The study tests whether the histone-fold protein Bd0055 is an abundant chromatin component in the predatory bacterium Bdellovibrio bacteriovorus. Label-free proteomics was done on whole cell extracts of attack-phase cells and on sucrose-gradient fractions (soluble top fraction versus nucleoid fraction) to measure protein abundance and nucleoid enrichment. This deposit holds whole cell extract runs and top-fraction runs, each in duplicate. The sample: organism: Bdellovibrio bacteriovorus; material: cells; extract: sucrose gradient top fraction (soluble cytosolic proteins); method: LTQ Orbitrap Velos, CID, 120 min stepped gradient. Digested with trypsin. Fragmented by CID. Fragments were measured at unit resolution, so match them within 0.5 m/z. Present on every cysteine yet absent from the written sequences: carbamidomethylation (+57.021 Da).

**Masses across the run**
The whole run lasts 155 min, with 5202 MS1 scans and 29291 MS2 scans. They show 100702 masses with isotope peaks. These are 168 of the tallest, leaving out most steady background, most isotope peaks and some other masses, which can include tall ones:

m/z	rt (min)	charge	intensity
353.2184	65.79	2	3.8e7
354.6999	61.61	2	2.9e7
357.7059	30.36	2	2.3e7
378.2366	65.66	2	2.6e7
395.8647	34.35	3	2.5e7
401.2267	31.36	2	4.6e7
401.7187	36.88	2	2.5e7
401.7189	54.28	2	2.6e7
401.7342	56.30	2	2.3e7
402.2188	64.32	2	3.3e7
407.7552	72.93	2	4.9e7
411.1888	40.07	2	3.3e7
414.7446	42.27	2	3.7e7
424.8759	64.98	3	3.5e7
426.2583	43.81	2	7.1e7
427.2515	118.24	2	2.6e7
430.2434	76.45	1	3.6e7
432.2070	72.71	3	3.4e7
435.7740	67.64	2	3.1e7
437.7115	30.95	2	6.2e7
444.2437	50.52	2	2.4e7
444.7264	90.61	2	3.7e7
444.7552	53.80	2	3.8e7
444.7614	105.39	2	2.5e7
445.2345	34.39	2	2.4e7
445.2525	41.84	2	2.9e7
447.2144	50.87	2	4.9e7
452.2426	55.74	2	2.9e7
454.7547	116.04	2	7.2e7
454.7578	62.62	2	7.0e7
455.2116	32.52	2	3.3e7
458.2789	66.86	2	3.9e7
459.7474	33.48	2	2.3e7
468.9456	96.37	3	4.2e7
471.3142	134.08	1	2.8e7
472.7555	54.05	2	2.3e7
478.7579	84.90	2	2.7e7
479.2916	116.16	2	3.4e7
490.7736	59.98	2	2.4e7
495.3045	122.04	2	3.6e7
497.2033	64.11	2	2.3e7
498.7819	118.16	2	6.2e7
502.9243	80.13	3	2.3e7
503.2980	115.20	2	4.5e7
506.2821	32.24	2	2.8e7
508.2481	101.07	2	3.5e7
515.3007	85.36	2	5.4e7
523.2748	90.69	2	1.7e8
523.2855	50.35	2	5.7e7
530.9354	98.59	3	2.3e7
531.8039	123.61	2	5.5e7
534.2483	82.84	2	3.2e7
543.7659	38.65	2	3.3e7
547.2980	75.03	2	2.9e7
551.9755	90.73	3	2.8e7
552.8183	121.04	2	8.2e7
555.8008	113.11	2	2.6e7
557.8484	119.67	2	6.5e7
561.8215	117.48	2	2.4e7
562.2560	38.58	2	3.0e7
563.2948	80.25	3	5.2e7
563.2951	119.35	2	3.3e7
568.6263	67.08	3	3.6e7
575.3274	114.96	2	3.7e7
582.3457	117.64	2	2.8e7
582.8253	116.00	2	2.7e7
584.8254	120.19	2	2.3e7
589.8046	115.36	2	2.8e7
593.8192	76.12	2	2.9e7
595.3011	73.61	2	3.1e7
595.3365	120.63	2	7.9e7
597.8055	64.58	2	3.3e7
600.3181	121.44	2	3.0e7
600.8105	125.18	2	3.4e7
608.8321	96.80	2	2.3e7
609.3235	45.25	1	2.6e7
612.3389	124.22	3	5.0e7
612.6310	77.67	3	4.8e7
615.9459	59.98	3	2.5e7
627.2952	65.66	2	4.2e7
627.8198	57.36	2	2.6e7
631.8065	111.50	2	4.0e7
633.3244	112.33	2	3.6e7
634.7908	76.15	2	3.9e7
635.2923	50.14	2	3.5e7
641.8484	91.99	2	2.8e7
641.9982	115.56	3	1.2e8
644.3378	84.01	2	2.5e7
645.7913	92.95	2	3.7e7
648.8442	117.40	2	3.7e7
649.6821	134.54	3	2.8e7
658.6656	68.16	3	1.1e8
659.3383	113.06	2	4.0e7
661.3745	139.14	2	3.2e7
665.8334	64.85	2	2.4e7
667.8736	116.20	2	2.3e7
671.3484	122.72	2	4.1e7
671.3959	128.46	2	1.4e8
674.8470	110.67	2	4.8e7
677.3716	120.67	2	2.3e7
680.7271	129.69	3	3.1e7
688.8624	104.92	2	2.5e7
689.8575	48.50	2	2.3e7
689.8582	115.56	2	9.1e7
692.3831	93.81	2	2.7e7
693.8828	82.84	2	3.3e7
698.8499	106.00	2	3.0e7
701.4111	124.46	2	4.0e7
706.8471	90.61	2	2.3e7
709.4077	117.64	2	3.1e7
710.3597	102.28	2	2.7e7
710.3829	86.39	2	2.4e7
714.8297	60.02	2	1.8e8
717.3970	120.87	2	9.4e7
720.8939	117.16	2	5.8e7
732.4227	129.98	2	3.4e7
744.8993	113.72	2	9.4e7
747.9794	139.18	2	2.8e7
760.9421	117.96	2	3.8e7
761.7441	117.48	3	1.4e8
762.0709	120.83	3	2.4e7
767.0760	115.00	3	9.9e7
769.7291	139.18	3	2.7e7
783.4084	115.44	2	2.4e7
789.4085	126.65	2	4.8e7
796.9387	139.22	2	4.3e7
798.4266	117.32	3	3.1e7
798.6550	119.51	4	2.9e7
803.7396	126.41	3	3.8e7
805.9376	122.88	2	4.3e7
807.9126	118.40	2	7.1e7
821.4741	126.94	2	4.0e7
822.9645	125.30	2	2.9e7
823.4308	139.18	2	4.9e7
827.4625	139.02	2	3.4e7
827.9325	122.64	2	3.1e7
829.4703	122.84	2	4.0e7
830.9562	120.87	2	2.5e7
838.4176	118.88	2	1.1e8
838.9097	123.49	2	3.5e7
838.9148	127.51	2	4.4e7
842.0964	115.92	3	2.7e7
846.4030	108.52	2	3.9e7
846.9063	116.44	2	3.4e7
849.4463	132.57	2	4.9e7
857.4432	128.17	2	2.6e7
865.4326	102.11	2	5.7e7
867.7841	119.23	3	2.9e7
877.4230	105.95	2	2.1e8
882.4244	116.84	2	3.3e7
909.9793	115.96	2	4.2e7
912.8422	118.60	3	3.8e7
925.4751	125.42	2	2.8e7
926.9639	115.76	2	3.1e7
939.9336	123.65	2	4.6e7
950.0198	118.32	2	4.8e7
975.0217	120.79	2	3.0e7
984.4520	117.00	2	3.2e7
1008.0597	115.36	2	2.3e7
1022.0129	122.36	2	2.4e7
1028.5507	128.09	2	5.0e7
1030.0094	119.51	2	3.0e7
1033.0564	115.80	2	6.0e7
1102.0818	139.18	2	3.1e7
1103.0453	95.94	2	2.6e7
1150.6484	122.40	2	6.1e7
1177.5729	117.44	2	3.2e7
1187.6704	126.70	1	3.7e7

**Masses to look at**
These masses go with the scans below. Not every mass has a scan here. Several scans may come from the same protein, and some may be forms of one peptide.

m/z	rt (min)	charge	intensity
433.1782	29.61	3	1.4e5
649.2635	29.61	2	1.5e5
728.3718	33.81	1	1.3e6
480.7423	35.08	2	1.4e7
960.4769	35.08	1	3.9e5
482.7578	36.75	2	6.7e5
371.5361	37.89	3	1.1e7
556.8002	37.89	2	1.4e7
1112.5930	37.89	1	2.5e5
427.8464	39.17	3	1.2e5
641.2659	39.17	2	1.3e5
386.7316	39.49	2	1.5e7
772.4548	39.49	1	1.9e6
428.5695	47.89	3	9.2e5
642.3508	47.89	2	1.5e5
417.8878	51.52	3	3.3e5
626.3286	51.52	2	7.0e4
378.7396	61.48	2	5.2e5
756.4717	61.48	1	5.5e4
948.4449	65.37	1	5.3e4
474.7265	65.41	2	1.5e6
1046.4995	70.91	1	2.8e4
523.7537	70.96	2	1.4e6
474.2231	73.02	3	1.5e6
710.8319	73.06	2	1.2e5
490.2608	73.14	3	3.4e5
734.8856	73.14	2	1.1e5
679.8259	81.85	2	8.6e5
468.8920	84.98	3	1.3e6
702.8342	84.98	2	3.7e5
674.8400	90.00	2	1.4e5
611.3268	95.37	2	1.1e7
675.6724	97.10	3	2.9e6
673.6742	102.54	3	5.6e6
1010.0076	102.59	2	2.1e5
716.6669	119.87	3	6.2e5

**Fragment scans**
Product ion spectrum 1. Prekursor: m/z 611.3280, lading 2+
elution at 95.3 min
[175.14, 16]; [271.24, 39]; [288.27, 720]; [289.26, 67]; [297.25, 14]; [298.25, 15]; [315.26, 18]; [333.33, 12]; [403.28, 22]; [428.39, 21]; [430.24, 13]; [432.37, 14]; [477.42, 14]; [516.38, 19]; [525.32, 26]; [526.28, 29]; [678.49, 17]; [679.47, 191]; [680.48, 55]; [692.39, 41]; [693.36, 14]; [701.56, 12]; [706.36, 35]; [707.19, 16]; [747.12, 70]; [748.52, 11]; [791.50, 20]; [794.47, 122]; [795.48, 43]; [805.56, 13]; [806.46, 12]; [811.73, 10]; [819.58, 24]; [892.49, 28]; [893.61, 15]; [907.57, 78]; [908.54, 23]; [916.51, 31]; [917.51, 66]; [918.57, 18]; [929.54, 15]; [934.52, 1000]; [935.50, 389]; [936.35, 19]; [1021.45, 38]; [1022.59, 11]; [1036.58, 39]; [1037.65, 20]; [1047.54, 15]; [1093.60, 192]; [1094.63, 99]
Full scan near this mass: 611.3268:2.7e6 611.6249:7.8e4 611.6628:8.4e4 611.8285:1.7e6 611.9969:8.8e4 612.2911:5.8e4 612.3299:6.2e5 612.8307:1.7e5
Possible peptides:
1) KGELDYLDLR (0.50)
2) KGELDYIDLR (0.50)
Source protein: ABC-type Dipeptide transport protein, periplasmic (dppA, Q6MQU9)
Marked peaks for the first candidate: y1 at 175.14; y2-17 at 271.24; y2 at 288.27; y3 at 403.28; b4 at 428.39; y4 at 516.38; b5-18 at 525.32; b5-17 at 526.28; y5 at 679.47; y5 isotope at 680.48; b6 at 706.36; b6 isotope at 707.19; y6 at 794.47; y6 isotope at 795.48; b7 at 819.58; y7 at 907.57; y7 isotope at 908.54; b8-18 at 916.51; b8-17 at 917.51; b8-17 isotope at 918.57; b8 at 934.52; b8 isotope at 935.50; y8 at 1036.58; y8 isotope at 1037.65; y9 at 1093.60; y9 isotope at 1094.63

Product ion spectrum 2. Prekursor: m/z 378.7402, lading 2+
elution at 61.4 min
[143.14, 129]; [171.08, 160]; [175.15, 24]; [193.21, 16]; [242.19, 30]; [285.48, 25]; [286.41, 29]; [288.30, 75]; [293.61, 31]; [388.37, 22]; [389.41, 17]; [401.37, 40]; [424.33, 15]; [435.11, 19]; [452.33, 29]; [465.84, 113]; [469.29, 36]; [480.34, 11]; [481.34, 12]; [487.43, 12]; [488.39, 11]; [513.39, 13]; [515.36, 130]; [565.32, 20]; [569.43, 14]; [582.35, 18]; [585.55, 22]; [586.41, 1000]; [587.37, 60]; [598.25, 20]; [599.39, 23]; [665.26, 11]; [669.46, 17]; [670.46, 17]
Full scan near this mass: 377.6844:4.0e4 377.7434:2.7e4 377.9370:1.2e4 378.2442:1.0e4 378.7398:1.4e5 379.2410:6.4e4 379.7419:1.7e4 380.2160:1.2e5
Possible peptides:
1) AVANLLR (0.99)
Source protein: Acetyl-CoA acyltransferase (Bd2070, Q6MLE2)
Marked peaks: a2 at 143.14; b2 at 171.08; y1 at 175.15; b3 at 242.19; y2 at 288.30; y3 at 401.37; b5-17 at 452.33; b5 at 469.29; y4 at 515.36; y5 at 586.41; y5 isotope at 587.37

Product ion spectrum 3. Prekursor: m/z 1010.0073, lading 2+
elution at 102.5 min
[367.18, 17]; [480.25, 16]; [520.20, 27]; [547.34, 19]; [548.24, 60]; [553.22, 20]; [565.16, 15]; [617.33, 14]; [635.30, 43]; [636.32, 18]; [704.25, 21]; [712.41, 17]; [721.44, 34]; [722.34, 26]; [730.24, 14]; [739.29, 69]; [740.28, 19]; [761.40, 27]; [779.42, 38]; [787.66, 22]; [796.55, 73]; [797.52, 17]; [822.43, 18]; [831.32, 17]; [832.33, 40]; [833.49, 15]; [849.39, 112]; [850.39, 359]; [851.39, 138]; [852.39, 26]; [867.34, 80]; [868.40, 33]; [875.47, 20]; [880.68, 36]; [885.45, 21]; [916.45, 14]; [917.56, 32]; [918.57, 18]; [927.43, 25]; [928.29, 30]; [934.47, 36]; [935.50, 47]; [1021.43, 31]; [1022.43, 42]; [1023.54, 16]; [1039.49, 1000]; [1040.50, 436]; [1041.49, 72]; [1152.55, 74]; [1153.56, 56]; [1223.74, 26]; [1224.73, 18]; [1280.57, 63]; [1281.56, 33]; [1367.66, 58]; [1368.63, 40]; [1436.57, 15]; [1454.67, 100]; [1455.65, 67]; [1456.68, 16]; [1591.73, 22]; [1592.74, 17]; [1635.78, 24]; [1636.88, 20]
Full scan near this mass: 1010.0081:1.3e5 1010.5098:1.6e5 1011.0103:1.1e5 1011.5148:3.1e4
Possible peptides:
1) QIWHSSGAIPGGSNFIGYK (0.99)
Source protein: ABC-type Dipeptide transport protein, periplasmic (dppA, Q6MQU9)
Marked peaks: y3 at 367.18; y4 at 480.25; y10^2 at 520.20; b4-17 at 548.24; b5-17 at 635.30; b5-17 isotope at 636.32; b6-18 at 721.44; b6 at 739.29; b6 isotope at 740.28; b7-17 at 779.42; b8-18 at 849.39; b8-17 at 850.39; b8-17 isotope at 851.39; y8 at 885.45; y10-18 at 1021.43; y10-17 at 1022.43; y10-17 isotope at 1023.54; y10 at 1039.49; y10 isotope at 1040.50; y11 at 1152.55; y11 isotope at 1153.56; y13 at 1280.57; y13 isotope at 1281.56; y14 at 1367.66; y14 isotope at 1368.63; y15 at 1454.67; y15 isotope at 1455.65; y16 at 1591.73; y16 isotope at 1592.74; b16-17 at 1635.78; b16-17 isotope at 1636.88

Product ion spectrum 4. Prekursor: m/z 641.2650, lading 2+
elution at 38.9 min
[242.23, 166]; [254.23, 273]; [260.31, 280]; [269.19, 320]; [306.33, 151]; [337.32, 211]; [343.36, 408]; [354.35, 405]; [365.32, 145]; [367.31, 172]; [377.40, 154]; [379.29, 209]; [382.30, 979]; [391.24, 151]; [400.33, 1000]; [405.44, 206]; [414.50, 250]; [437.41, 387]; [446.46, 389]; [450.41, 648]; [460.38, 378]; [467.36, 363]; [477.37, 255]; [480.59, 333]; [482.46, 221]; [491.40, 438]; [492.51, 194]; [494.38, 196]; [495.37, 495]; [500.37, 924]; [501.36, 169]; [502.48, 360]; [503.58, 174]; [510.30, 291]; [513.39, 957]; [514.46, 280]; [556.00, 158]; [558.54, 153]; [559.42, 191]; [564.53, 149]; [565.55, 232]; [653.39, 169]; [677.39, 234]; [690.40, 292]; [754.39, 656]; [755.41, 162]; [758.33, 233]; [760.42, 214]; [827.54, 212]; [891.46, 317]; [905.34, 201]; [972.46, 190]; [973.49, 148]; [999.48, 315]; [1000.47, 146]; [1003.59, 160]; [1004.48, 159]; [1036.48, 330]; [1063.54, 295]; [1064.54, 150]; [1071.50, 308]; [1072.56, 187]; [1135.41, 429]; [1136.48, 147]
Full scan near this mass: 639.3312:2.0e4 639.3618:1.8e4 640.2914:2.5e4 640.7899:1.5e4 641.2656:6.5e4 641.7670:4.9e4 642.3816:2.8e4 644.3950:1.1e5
Possible peptides:
1) SMGDHTEM(ox)MVK (0.90)
2) SMGDHTEMM(ox)VK (0.05)
Source protein: Acetyl-CoA acyltransferase (Bd2070, Q6MLE2)
Marked peaks for the first candidate: y3 at 377.40; b4 at 391.24; y7^2 at 446.46; b5-18 at 510.30; y5 at 653.39; y6 at 754.39; y6 isotope at 755.41; b7 at 758.33; y7 at 891.46; b8 at 905.34; b9 at 1036.48; y9 at 1063.54; y9 isotope at 1064.54; b10 at 1135.41; b10 isotope at 1136.48

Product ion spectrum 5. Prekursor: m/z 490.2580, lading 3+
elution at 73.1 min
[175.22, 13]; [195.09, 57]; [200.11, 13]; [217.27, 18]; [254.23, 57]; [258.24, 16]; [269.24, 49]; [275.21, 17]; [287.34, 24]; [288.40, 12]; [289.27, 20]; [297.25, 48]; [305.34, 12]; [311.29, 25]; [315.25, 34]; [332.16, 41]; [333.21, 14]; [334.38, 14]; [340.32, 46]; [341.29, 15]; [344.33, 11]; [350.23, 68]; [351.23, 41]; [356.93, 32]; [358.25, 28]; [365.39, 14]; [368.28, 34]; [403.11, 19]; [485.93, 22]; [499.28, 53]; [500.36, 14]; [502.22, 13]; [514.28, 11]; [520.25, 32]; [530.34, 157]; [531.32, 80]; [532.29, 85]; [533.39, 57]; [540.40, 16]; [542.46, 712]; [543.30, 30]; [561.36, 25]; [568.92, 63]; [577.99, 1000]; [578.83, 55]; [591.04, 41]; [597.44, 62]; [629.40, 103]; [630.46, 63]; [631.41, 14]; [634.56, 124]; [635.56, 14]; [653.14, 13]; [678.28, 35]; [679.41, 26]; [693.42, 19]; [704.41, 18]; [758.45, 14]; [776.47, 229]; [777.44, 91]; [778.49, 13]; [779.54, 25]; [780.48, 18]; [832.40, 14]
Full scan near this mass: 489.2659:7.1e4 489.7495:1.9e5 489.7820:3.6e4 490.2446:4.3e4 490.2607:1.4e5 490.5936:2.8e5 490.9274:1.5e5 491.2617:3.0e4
Possible peptides:
1) GGSLALGHPFAATGGR (0.99)
Source protein: Acetyl-CoA acyltransferase (Bd2070, Q6MLE2)
Marked peaks: b4-18 at 297.25; b4 at 315.25; b5-18 at 368.28; y10^2 at 485.93; b6 at 499.28; b6 isotope at 500.36; y6 at 532.29; y11^2 at 542.46; y12^2 at 577.99; b13^2 at 591.04; y13^2 at 634.56; y8 at 776.47; y8 isotope at 777.44

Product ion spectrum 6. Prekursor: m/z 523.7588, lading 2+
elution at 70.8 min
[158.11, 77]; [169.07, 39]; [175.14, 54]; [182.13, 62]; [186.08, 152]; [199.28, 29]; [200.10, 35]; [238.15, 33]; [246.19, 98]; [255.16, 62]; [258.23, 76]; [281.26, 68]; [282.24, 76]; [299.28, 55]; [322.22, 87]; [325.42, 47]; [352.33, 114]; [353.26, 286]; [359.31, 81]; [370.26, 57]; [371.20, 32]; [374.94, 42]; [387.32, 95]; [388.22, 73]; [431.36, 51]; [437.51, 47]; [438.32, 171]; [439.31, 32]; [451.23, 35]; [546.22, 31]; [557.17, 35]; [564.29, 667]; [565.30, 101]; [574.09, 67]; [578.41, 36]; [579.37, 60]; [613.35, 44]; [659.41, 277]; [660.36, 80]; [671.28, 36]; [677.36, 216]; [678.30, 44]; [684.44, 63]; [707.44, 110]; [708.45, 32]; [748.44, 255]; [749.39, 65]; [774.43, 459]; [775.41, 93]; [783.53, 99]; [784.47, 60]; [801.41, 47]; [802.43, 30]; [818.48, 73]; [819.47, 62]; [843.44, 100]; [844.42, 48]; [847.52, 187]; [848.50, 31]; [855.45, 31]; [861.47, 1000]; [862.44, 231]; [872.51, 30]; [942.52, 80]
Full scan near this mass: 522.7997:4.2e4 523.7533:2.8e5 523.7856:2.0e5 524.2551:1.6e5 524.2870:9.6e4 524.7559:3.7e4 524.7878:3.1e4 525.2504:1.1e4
Possible peptides:
1) NASDWNLAR (0.90)
Source protein: Acetyl-CoA acyltransferase (Bd2070, Q6MLE2)
Marked peaks: b2-17 at 169.07; y1 at 175.14; b2 at 186.08; y2 at 246.19; b3-18 at 255.16; y3 at 359.31; b4-18 at 370.26; a5 at 546.22; b5-17 at 557.17; y5 at 659.41; b6-17 at 671.28; y6 at 774.43; y6 isotope at 775.41; b7 at 801.41; b7 isotope at 802.43; y7-18 at 843.44; b8-17 at 855.45; y7 at 861.47; y7 isotope at 862.44; b8 at 872.51

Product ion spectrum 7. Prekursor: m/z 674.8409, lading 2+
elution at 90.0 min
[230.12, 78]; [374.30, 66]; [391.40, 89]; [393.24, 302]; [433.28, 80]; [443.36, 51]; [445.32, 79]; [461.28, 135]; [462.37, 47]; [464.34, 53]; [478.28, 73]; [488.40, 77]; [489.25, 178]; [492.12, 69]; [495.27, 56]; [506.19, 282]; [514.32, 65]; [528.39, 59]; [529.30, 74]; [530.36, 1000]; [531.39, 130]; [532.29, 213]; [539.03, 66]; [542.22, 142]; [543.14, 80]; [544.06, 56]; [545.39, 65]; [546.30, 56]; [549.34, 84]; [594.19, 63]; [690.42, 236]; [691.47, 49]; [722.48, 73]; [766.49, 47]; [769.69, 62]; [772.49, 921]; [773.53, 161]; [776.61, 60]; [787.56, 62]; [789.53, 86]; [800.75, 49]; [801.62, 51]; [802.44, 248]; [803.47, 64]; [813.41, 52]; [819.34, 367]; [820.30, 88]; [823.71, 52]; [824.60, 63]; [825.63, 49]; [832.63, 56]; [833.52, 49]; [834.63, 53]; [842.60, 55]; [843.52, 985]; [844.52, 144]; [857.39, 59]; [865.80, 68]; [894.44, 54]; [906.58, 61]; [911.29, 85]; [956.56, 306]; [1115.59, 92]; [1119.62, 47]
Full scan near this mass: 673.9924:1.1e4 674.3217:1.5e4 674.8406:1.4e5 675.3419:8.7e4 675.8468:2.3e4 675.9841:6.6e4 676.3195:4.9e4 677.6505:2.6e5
Possible peptides:
1) DNYLAIEPAQSK (0.99)
Source protein: Putative secreted protein (Bd3024, Q6MIX1)
Marked peaks: b2 at 230.12; b3 at 393.24; y4 at 433.28; a4 at 478.28; b4-18 at 488.40; b4-17 at 489.25; b4 at 506.19; y5 at 530.36; y5 isotope at 531.39; a5 at 549.34; b6 at 690.42; b6 isotope at 691.47; y7 at 772.49; y7 isotope at 773.53; b7-17 at 802.44; b7-17 isotope at 803.47; b7 at 819.34; b7 isotope at 820.30; y8 at 843.52; y8 isotope at 844.52; y9 at 956.56; b10 at 1115.59; y10 at 1119.62

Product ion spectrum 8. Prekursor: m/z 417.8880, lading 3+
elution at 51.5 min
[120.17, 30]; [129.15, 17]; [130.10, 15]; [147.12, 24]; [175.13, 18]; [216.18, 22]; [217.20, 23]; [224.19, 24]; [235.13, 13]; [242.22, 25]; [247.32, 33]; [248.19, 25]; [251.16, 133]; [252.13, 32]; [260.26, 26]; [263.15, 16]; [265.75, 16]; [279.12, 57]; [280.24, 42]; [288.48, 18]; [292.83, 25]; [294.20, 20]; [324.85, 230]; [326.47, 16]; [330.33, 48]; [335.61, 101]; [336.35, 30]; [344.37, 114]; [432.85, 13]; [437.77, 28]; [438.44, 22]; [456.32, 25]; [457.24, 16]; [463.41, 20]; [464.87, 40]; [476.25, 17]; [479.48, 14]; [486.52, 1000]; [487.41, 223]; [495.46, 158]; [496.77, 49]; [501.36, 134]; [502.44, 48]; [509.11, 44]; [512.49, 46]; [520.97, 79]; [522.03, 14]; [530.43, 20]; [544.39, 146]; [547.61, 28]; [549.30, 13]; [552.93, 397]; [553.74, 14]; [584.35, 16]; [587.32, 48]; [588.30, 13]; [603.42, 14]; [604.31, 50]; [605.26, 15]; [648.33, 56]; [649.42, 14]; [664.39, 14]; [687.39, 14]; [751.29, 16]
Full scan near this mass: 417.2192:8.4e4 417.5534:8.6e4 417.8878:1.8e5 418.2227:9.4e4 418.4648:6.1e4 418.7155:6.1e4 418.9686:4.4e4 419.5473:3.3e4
Possible peptides:
1) FDRGQM(ox)IQLK (0.99)
Source protein: ABC-type Dipeptide transport protein, periplasmic (dppA, Q6MQU9)
Marked peaks: y1 at 147.12; y4^2 at 251.16; y2 at 260.26; y5^2 at 324.85; y8-18^2 at 486.52; y8^2 at 495.46; b8^2 at 496.77; y4 at 501.36; y4 isotope at 502.44; y9^2 at 552.93; b5 at 604.31; b5 isotope at 605.26; y5 at 648.33; y5 isotope at 649.42

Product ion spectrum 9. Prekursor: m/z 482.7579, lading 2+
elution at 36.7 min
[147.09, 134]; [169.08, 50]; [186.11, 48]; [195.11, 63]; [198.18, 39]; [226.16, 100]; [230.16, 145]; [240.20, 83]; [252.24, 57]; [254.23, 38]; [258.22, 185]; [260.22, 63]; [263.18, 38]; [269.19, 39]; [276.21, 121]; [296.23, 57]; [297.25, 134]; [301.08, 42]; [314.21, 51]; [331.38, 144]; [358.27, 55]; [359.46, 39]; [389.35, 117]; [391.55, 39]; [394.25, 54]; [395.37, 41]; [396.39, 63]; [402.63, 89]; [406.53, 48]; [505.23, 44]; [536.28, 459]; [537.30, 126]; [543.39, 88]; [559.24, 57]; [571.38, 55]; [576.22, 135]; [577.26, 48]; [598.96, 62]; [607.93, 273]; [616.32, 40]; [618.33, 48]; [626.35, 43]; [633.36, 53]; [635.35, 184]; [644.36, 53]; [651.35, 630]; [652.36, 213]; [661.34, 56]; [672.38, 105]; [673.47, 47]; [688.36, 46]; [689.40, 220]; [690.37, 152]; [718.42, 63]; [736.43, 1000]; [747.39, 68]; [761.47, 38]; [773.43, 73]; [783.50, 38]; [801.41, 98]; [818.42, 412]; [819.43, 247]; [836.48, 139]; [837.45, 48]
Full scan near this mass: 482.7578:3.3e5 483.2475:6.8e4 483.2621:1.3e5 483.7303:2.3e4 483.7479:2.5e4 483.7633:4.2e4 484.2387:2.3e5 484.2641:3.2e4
Possible peptides: not identified

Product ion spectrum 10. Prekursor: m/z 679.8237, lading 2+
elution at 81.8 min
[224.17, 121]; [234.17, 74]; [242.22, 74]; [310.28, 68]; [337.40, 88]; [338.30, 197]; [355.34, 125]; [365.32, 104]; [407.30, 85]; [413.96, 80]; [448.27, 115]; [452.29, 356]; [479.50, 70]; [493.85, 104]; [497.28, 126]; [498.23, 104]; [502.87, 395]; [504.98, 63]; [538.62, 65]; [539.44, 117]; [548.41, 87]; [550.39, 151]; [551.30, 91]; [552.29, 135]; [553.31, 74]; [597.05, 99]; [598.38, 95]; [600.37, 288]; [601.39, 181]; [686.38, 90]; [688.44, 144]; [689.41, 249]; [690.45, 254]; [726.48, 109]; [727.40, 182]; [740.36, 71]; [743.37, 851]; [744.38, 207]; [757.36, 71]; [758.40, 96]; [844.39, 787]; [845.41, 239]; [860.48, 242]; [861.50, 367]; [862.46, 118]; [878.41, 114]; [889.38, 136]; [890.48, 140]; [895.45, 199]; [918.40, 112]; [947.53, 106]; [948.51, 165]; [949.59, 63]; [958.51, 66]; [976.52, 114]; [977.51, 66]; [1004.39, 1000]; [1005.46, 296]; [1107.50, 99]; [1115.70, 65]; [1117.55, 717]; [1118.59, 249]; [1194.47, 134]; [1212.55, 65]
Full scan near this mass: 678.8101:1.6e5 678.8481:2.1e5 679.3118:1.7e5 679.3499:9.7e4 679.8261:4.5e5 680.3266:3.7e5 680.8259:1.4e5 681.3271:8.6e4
Possible peptides:
1) QLICTGAYSMSK (0.99)
Source protein: ABC-type Dipeptide transport protein, periplasmic (dppA, Q6MQU9)
Marked peaks: b2-18 at 224.17; y2 at 234.17; b2 at 242.22; b3-17 at 338.30; b3 at 355.34; y3 at 365.32; y4 at 452.29; b4-18 at 497.28; y9^2 at 502.87; b5-18 at 598.38; y6 at 686.38; b7-17 at 727.40; y7 at 743.37; y8 at 844.39; y8 isotope at 845.41; b8-18 at 889.38; b8-17 at 890.48; b9-18 at 976.52; y9 at 1004.39; y9 isotope at 1005.46; b10-18 at 1107.50; y10 at 1117.55; y10 isotope at 1118.59; b11-18 at 1194.47

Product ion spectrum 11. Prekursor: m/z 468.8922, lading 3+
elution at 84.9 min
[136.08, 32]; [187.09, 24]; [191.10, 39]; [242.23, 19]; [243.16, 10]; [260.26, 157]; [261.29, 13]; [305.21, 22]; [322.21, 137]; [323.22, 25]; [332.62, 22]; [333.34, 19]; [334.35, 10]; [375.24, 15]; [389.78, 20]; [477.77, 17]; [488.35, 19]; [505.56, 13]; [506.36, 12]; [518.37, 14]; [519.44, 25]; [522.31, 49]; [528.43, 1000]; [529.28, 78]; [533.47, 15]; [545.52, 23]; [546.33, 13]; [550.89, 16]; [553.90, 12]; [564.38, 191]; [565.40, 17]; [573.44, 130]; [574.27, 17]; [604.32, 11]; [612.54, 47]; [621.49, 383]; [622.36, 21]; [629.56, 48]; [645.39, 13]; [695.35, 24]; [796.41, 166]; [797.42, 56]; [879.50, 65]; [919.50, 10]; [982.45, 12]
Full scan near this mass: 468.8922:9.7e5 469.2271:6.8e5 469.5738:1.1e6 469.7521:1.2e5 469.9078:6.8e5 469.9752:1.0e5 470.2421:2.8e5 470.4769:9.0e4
Possible peptides:
1) YWTMYREDLK (0.99)
Source protein: ABC-type Dipeptide transport protein, periplasmic (dppA, Q6MQU9)
Marked peaks: y2 at 260.26; a2 or y5-17^2 at 322.21; y8-18^2 at 519.44; y8^2 at 528.43; b8-18^2 or b4-18 at 564.38; b8^2 at 573.44; y9-18^2 at 612.54; y9^2 at 621.49

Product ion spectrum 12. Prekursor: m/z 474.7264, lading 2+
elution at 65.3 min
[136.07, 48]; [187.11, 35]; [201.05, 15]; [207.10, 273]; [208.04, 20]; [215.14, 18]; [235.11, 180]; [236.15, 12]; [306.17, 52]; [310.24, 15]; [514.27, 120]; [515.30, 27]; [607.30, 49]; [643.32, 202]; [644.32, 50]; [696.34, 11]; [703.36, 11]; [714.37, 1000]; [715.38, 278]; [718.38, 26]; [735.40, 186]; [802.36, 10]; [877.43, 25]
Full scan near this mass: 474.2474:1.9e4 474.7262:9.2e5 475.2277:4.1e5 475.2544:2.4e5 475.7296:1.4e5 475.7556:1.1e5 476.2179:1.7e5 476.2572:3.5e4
Possible peptides:
1) AYAEGFYK (0.99)
Source protein: Acetyl-CoA acyltransferase (Bd2070, Q6MLE2)
Marked peaks: imm Y at 136.07; a2 at 207.10; b2 at 235.11; b3 at 306.17; y2 at 310.24; y4 at 514.27; y4 isotope at 515.30; y5 at 643.32; y5 isotope at 644.32; y6-18 at 696.34; y6 at 714.37; y6 isotope at 715.38; b7 at 802.36; y7 at 877.43

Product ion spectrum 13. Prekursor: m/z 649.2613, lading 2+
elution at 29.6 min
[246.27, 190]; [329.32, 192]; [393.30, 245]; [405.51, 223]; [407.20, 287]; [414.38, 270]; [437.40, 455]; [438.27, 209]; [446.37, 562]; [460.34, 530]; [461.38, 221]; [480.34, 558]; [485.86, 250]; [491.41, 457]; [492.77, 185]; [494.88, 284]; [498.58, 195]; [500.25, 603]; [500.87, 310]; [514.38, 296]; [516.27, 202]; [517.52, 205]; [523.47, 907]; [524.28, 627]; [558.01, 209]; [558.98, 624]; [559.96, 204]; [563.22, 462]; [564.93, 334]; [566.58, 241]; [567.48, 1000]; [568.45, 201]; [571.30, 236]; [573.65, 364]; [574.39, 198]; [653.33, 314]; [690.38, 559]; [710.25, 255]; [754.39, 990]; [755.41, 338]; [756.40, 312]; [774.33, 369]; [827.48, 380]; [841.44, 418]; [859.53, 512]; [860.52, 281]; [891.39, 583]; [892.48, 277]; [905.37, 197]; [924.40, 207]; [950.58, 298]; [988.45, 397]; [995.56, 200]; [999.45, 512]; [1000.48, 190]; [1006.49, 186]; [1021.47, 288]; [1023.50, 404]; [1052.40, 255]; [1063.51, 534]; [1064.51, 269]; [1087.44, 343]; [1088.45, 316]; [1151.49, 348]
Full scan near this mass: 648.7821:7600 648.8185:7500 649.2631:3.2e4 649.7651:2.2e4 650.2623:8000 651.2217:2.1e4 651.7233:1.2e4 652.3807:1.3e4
Compared with scan 4, the neutral mass is about 15.99 Da heavier. Shared peaks include scan 4's b8, y5, y6, y7, y7^2 and y9. Shifted by that mass: scan 4's b4 to 407.20, b7 to 774.33, b9 to 1052.40, b10 to 1151.49, y3 to 393.30.
Possible peptides:
1) SM(ox)GDHTEMM(ox)VK (0.95)
Source protein: Acetyl-CoA acyltransferase (Bd2070, Q6MLE2)
Marked peaks: y2 at 246.27; y3 at 393.30; b4 at 407.20; y7^2 at 446.37; y8-18^2 at 494.88; a5 at 516.27; y5 at 653.33; y6 at 754.39; y6 isotope at 755.41; b7 at 774.33; y7 at 891.39; y7 isotope at 892.48; b8 at 905.37; y8 at 1006.49; b9 at 1052.40; y9 at 1063.51; y9 isotope at 1064.51; b10 at 1151.49

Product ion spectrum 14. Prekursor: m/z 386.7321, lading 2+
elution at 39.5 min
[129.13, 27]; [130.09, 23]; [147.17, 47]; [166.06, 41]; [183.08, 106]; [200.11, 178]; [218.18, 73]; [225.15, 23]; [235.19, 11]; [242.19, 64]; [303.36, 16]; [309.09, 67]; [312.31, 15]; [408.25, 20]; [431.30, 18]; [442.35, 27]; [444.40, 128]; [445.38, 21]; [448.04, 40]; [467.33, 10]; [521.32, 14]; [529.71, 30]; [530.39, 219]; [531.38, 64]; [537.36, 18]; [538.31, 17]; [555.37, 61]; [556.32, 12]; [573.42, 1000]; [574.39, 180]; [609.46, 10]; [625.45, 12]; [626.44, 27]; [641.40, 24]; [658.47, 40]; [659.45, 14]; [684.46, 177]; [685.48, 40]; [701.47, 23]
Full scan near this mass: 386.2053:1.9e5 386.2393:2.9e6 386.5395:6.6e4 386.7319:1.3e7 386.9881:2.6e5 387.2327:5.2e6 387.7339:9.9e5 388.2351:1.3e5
Possible peptides:
1) AQELLAK (0.98)
Source protein: ABC-type Dipeptide transport protein, periplasmic (dppA, Q6MQU9)
Marked peaks: y1-18 at 129.13; y1 at 147.17; b2-17 at 183.08; b2 at 200.11; y2 at 218.18; b4 at 442.35; y4 at 444.40; y4 isotope at 445.38; b5-18 at 537.36; y5 at 573.42; y5 isotope at 574.39; b6 at 626.44; y6-17 at 684.46; y6-17 isotope at 685.48; y6 at 701.47

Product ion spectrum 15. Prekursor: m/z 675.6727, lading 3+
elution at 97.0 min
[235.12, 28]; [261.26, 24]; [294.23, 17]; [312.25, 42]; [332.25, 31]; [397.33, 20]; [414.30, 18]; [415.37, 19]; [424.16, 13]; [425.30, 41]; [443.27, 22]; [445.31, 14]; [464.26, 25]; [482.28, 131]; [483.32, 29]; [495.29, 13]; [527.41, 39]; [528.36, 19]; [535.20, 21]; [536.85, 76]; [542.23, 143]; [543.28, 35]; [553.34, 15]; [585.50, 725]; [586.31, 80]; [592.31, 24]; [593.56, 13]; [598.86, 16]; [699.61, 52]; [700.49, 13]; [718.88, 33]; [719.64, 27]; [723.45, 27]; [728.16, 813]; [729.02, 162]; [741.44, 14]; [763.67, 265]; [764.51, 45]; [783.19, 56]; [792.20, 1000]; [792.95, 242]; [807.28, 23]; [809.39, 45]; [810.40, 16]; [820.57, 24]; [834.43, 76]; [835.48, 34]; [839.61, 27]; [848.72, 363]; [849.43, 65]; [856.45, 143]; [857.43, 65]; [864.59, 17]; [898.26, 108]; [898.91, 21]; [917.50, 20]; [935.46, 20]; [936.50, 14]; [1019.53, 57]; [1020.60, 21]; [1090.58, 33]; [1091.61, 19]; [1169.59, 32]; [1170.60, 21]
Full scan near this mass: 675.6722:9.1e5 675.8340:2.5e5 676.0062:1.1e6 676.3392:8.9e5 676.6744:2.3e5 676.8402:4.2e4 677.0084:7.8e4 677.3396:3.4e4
Possible peptides:
1) ETVLGAGLDPHTPGYDVQR (0.99)
Source protein: Acetyl-CoA acyltransferase (Bd2070, Q6MLE2)
Marked peaks: b3-18 at 312.25; b4-18 at 425.30; b4 at 443.27; b5-18 at 482.28; b5-18 isotope at 483.32; y10^2 at 585.50; y12^2 at 699.61; b8-18 at 723.45; y13^2 at 728.16; y14^2 at 763.67; y15^2 at 792.20; y7 at 834.43; y7 isotope at 835.48; y16^2 at 848.72; b9 at 856.45; b9 isotope at 857.43; y17^2 at 898.26; b11 at 1090.58; b11 isotope at 1091.61; y10 at 1169.59; y10 isotope at 1170.60

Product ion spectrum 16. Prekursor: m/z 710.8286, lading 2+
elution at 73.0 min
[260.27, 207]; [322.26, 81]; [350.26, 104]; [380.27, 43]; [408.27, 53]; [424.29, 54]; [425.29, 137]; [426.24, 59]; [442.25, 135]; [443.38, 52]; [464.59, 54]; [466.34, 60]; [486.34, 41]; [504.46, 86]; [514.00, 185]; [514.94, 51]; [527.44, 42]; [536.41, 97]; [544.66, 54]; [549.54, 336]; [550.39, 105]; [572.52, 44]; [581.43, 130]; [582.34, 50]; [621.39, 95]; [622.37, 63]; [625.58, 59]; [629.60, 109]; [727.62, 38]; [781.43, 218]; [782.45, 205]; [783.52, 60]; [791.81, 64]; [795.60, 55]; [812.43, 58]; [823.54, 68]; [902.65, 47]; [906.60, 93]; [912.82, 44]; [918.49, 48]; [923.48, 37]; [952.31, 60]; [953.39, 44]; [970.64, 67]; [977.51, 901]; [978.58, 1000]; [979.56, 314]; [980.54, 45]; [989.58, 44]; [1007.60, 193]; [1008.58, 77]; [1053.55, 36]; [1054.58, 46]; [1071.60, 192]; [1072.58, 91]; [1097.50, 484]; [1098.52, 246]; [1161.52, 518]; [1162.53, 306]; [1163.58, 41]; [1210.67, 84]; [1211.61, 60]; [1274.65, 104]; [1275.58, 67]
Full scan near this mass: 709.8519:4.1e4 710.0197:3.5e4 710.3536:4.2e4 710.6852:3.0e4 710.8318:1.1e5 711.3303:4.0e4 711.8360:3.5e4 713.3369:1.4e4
Compared with scan 11, this peptide measures about 15.99 Da heavier. Recurring here: scan 11's y2. Moved by the same mass, divided by the ion's charge: that scan's b8^2 to 581.43, y8^2 to 536.41, y9^2 to 629.60.
Possible peptides:
1) YWTM(ox)YREDLK (0.99)
Source protein: ABC-type Dipeptide transport protein, periplasmic (dppA, Q6MQU9)
Marked peaks: y2 at 260.27; a2 at 322.26; b2 at 350.26; y4-18 at 486.34; y4 at 504.46; y8^2 at 536.41; b8^2 at 581.43; y9^2 at 629.60; y6 at 823.54; y7 at 970.64; y8-18 at 1053.55; y8-17 at 1054.58; y8 at 1071.60; y8 isotope at 1072.58; b8 at 1161.52; b8 isotope at 1162.53; b9 at 1274.65; b9 isotope at 1275.58

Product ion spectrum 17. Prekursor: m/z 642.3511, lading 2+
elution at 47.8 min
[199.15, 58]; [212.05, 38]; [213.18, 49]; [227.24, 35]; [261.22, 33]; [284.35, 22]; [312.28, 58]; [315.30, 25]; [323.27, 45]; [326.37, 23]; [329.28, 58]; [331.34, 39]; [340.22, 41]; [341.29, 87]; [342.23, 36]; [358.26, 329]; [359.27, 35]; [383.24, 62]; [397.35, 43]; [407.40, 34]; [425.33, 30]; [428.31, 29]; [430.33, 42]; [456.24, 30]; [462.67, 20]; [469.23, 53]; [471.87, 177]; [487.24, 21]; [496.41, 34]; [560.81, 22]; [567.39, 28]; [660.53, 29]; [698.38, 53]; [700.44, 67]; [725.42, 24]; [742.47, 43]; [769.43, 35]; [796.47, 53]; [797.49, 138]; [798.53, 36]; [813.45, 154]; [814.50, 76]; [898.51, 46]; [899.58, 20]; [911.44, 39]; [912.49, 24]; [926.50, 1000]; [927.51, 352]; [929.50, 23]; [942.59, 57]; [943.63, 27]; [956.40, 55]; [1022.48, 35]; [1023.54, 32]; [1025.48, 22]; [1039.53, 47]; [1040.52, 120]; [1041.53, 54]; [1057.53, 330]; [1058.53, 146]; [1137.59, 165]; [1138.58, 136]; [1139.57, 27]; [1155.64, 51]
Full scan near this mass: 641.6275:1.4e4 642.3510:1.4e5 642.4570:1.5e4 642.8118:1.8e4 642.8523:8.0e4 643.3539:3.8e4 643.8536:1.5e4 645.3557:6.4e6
Possible peptides:
1) LIDEARVEPNK (0.99)
Source protein: ABC-type Dipeptide transport protein, periplasmic (dppA, Q6MQU9)
Marked peaks: a2 at 199.15; b2 at 227.24; y2 at 261.22; y3-18 at 340.22; b3 at 342.23; y3 at 358.26; y3 isotope at 359.27; y4-18 at 469.23; y8^2 at 471.87; y4 at 487.24; b6 at 698.38; y6-17 at 725.42; y6 at 742.47; a7 at 769.43; y7-17 at 796.47; b7 at 797.49; b7 isotope at 798.53; y7 at 813.45; y7 isotope at 814.50; a8 at 898.51; b8 at 926.50; b8 isotope at 927.51; y8 at 942.59; y8 isotope at 943.63; b9 at 1023.54; y9-18 at 1039.53; y9-17 at 1040.52; y9-17 isotope at 1041.53; y9 at 1057.53; y9 isotope at 1058.53; b10 at 1137.59; b10 isotope at 1138.58

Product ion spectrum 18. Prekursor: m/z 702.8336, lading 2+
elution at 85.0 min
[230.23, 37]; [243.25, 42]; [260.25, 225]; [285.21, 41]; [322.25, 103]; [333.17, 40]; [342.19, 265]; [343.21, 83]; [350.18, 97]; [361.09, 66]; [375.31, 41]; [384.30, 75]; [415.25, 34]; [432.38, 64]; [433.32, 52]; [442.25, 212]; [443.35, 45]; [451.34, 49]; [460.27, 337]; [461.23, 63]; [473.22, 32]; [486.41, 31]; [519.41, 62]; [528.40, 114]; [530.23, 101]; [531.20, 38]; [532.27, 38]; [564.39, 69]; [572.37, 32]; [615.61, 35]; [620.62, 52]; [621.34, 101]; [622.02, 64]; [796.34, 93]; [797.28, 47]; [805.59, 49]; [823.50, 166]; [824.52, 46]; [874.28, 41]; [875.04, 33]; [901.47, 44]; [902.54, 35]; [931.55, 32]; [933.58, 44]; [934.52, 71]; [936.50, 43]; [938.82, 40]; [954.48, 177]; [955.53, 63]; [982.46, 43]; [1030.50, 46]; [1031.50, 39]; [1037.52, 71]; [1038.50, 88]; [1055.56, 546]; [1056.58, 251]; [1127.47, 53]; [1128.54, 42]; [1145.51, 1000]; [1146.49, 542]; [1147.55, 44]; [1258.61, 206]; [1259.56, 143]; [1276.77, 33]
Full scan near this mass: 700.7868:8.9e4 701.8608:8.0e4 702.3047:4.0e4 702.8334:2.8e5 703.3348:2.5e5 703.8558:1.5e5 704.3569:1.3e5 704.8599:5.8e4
Same neutral mass as scan 11, in a different charge state and at about the same time. The peaks in common include that scan's y2, y8^2 and y9^2.
Possible peptides:
1) YWTMYREDLK (0.99)
Source protein: ABC-type Dipeptide transport protein, periplasmic (dppA, Q6MQU9)
Marked peaks: y2-17 at 243.25; y2 at 260.25; a2 at 322.25; b2 at 350.18; y3 at 375.31; b6-18^2 at 442.25; y8^2 at 528.40; y9^2 at 621.34; y6 at 823.50; y6 isotope at 824.52; b6 at 901.47; y7-18 at 936.50; y7 at 954.48; y7 isotope at 955.53; b7 at 1030.50; y8-18 at 1037.52; y8-17 at 1038.50; y8 at 1055.56; y8 isotope at 1056.58; b8-18 at 1127.47; b8 at 1145.51; b8 isotope at 1146.49; b9 at 1258.61; b9 isotope at 1259.56

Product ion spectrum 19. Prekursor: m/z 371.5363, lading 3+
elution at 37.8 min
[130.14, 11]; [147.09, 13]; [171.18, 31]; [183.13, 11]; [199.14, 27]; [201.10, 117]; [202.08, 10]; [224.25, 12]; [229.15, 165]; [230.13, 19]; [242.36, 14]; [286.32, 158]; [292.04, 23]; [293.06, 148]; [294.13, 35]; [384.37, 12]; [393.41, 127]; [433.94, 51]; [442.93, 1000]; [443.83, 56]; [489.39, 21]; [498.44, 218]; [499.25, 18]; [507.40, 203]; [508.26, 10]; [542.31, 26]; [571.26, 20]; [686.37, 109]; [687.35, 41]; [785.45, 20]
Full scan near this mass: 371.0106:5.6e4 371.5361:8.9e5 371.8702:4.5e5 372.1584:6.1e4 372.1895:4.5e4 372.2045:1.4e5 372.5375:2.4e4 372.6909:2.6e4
Possible peptides:
1) VEVVDSHTVK (0.99)
Source protein: ABC-type Dipeptide transport protein, periplasmic (dppA, Q6MQU9)
Marked peaks: y1 at 147.09; a2 at 201.10; b2 at 229.15; y5^2 at 286.32; y7^2 at 393.41; y8-18^2 at 433.94; y8^2 at 442.93; y9-18^2 at 498.44; y9^2 at 507.40; b5 at 542.31; y6 at 686.37; y6 isotope at 687.35; y7 at 785.45

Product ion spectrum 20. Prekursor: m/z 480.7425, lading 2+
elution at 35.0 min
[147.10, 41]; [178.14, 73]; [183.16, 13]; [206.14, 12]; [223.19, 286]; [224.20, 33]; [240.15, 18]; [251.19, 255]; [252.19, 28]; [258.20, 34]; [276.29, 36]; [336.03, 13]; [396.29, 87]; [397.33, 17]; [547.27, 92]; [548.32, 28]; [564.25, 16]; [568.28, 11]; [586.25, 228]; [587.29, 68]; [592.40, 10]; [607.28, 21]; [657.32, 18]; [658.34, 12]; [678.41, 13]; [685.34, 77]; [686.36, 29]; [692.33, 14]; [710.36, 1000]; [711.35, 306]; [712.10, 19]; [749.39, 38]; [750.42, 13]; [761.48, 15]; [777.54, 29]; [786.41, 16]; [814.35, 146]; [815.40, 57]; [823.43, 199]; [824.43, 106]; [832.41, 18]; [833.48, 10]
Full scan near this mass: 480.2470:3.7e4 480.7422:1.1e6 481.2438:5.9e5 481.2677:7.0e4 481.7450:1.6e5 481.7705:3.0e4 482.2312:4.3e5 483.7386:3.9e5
Possible peptides:
1) HIYGDVEK (0.99)
Source protein: ABC-type Dipeptide transport protein, periplasmic (dppA, Q6MQU9)
Marked peaks: y1 at 147.10; a2 at 223.19; b2 at 251.19; y2-18 at 258.20; y2 at 276.29; b3-18 at 396.29; b3-18 isotope at 397.33; y5 at 547.27; y5 isotope at 548.32; b5 at 586.25; b5 isotope at 587.29; b6 at 685.34; b6 isotope at 686.36; y6 at 710.36; y6 isotope at 711.35; b7 at 814.35; b7 isotope at 815.40; y7 at 823.43; y7 isotope at 824.43

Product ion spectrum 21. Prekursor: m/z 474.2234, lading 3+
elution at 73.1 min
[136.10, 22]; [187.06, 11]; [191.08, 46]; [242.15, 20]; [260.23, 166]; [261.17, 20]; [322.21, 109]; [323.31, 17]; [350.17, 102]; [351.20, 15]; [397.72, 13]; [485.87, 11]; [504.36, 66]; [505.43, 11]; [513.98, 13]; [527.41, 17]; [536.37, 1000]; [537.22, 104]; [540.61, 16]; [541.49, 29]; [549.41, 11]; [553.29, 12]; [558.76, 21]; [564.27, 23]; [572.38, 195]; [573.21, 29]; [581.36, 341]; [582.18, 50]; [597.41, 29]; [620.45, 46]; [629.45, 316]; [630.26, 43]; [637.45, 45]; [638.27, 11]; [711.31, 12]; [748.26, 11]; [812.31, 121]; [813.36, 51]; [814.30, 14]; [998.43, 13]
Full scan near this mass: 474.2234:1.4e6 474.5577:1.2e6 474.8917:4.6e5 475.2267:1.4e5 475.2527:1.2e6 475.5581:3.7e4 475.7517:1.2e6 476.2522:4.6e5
Same neutral mass as scan 16, in a different charge state and at about the same time. Recurring here: scan 16's b2, b8^2, y2, y4, y8^2 and y9^2.
Possible peptides:
1) YWTM(ox)YREDLK (0.99)
Source protein: ABC-type Dipeptide transport protein, periplasmic (dppA, Q6MQU9)
Marked peaks: y2 at 260.23; b2 at 350.17; b2 isotope at 351.20; y4 at 504.36; y4 isotope at 505.43; y8^2 at 536.37; b8-18^2 at 572.38; b8^2 at 581.36; y9-18^2 at 620.45; y9^2 at 629.45

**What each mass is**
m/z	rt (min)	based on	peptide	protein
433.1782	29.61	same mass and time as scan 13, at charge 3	SM(ox)GDHTEMM(ox)VK	Acetyl-CoA acyltransferase (Q6MLE2)
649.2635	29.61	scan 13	SM(ox)GDHTEMM(ox)VK	Acetyl-CoA acyltransferase (Q6MLE2)
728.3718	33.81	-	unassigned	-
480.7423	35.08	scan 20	HIYGDVEK	dppA
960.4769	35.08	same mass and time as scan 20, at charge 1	HIYGDVEK	dppA
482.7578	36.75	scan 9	unassigned	-
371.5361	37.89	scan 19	VEVVDSHTVK	dppA
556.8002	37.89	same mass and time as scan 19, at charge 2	VEVVDSHTVK	dppA
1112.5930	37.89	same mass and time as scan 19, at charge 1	VEVVDSHTVK	dppA
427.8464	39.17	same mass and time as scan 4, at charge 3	SMGDHTEM(ox)MVK (site uncertain)	Acetyl-CoA acyltransferase (Q6MLE2)
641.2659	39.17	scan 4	SMGDHTEM(ox)MVK (site uncertain)	Acetyl-CoA acyltransferase (Q6MLE2)
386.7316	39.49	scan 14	AQELLAK	dppA
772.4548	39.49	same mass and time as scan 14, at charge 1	AQELLAK	dppA
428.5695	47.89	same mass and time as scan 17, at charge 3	LIDEARVEPNK	dppA
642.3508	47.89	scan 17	LIDEARVEPNK	dppA
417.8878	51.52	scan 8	FDRGQM(ox)IQLK	dppA
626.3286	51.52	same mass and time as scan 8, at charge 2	FDRGQM(ox)IQLK	dppA
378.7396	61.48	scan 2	AVANLLR	Acetyl-CoA acyltransferase (Q6MLE2)
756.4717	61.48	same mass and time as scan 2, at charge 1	AVANLLR	Acetyl-CoA acyltransferase (Q6MLE2)
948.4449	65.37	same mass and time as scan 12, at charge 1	AYAEGFYK	Acetyl-CoA acyltransferase (Q6MLE2)
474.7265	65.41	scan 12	AYAEGFYK	Acetyl-CoA acyltransferase (Q6MLE2)
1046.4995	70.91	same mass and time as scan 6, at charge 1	NASDWNLAR	Acetyl-CoA acyltransferase (Q6MLE2)
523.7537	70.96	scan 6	NASDWNLAR	Acetyl-CoA acyltransferase (Q6MLE2)
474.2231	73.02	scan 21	YWTM(ox)YREDLK	dppA
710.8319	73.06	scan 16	YWTM(ox)YREDLK	dppA
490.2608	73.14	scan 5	GGSLALGHPFAATGGR	Acetyl-CoA acyltransferase (Q6MLE2)
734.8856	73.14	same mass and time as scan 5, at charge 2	GGSLALGHPFAATGGR	Acetyl-CoA acyltransferase (Q6MLE2)
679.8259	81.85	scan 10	QLICTGAYSMSK	dppA
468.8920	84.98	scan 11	YWTMYREDLK	dppA
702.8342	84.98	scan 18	YWTMYREDLK	dppA
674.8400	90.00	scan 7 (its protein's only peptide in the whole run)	DNYLAIEPAQSK	Putative secreted protein (Q6MIX1) (rests on one peptide)
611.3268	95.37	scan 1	KGELDYLDLR (I or L uncertain)	dppA
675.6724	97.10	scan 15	ETVLGAGLDPHTPGYDVQR	Acetyl-CoA acyltransferase (Q6MLE2)
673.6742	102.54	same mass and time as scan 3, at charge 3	QIWHSSGAIPGGSNFIGYK	dppA
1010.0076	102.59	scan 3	QIWHSSGAIPGGSNFIGYK	dppA
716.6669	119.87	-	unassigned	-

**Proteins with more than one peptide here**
- Scans 1, 3, 8, 10, 11, 14, 16, 17, 18, 19, 20 and 21: 9 peptides of ABC-type Dipeptide transport protein, periplasmic (dppA, Q6MQU9). These scans cover residues 141-150, 173-180, 187-208, 247-256, 352-358, 395-404, 447-465 and 472-482 of its 540 residues.
- Scans 2, 4, 5, 6, 12, 13 and 15: 6 peptides of Acetyl-CoA acyltransferase (Bd2070, Q6MLE2). These scans cover residues 65-92, 178-188, 211-218, 314-320 and 377-392 of its 427 residues.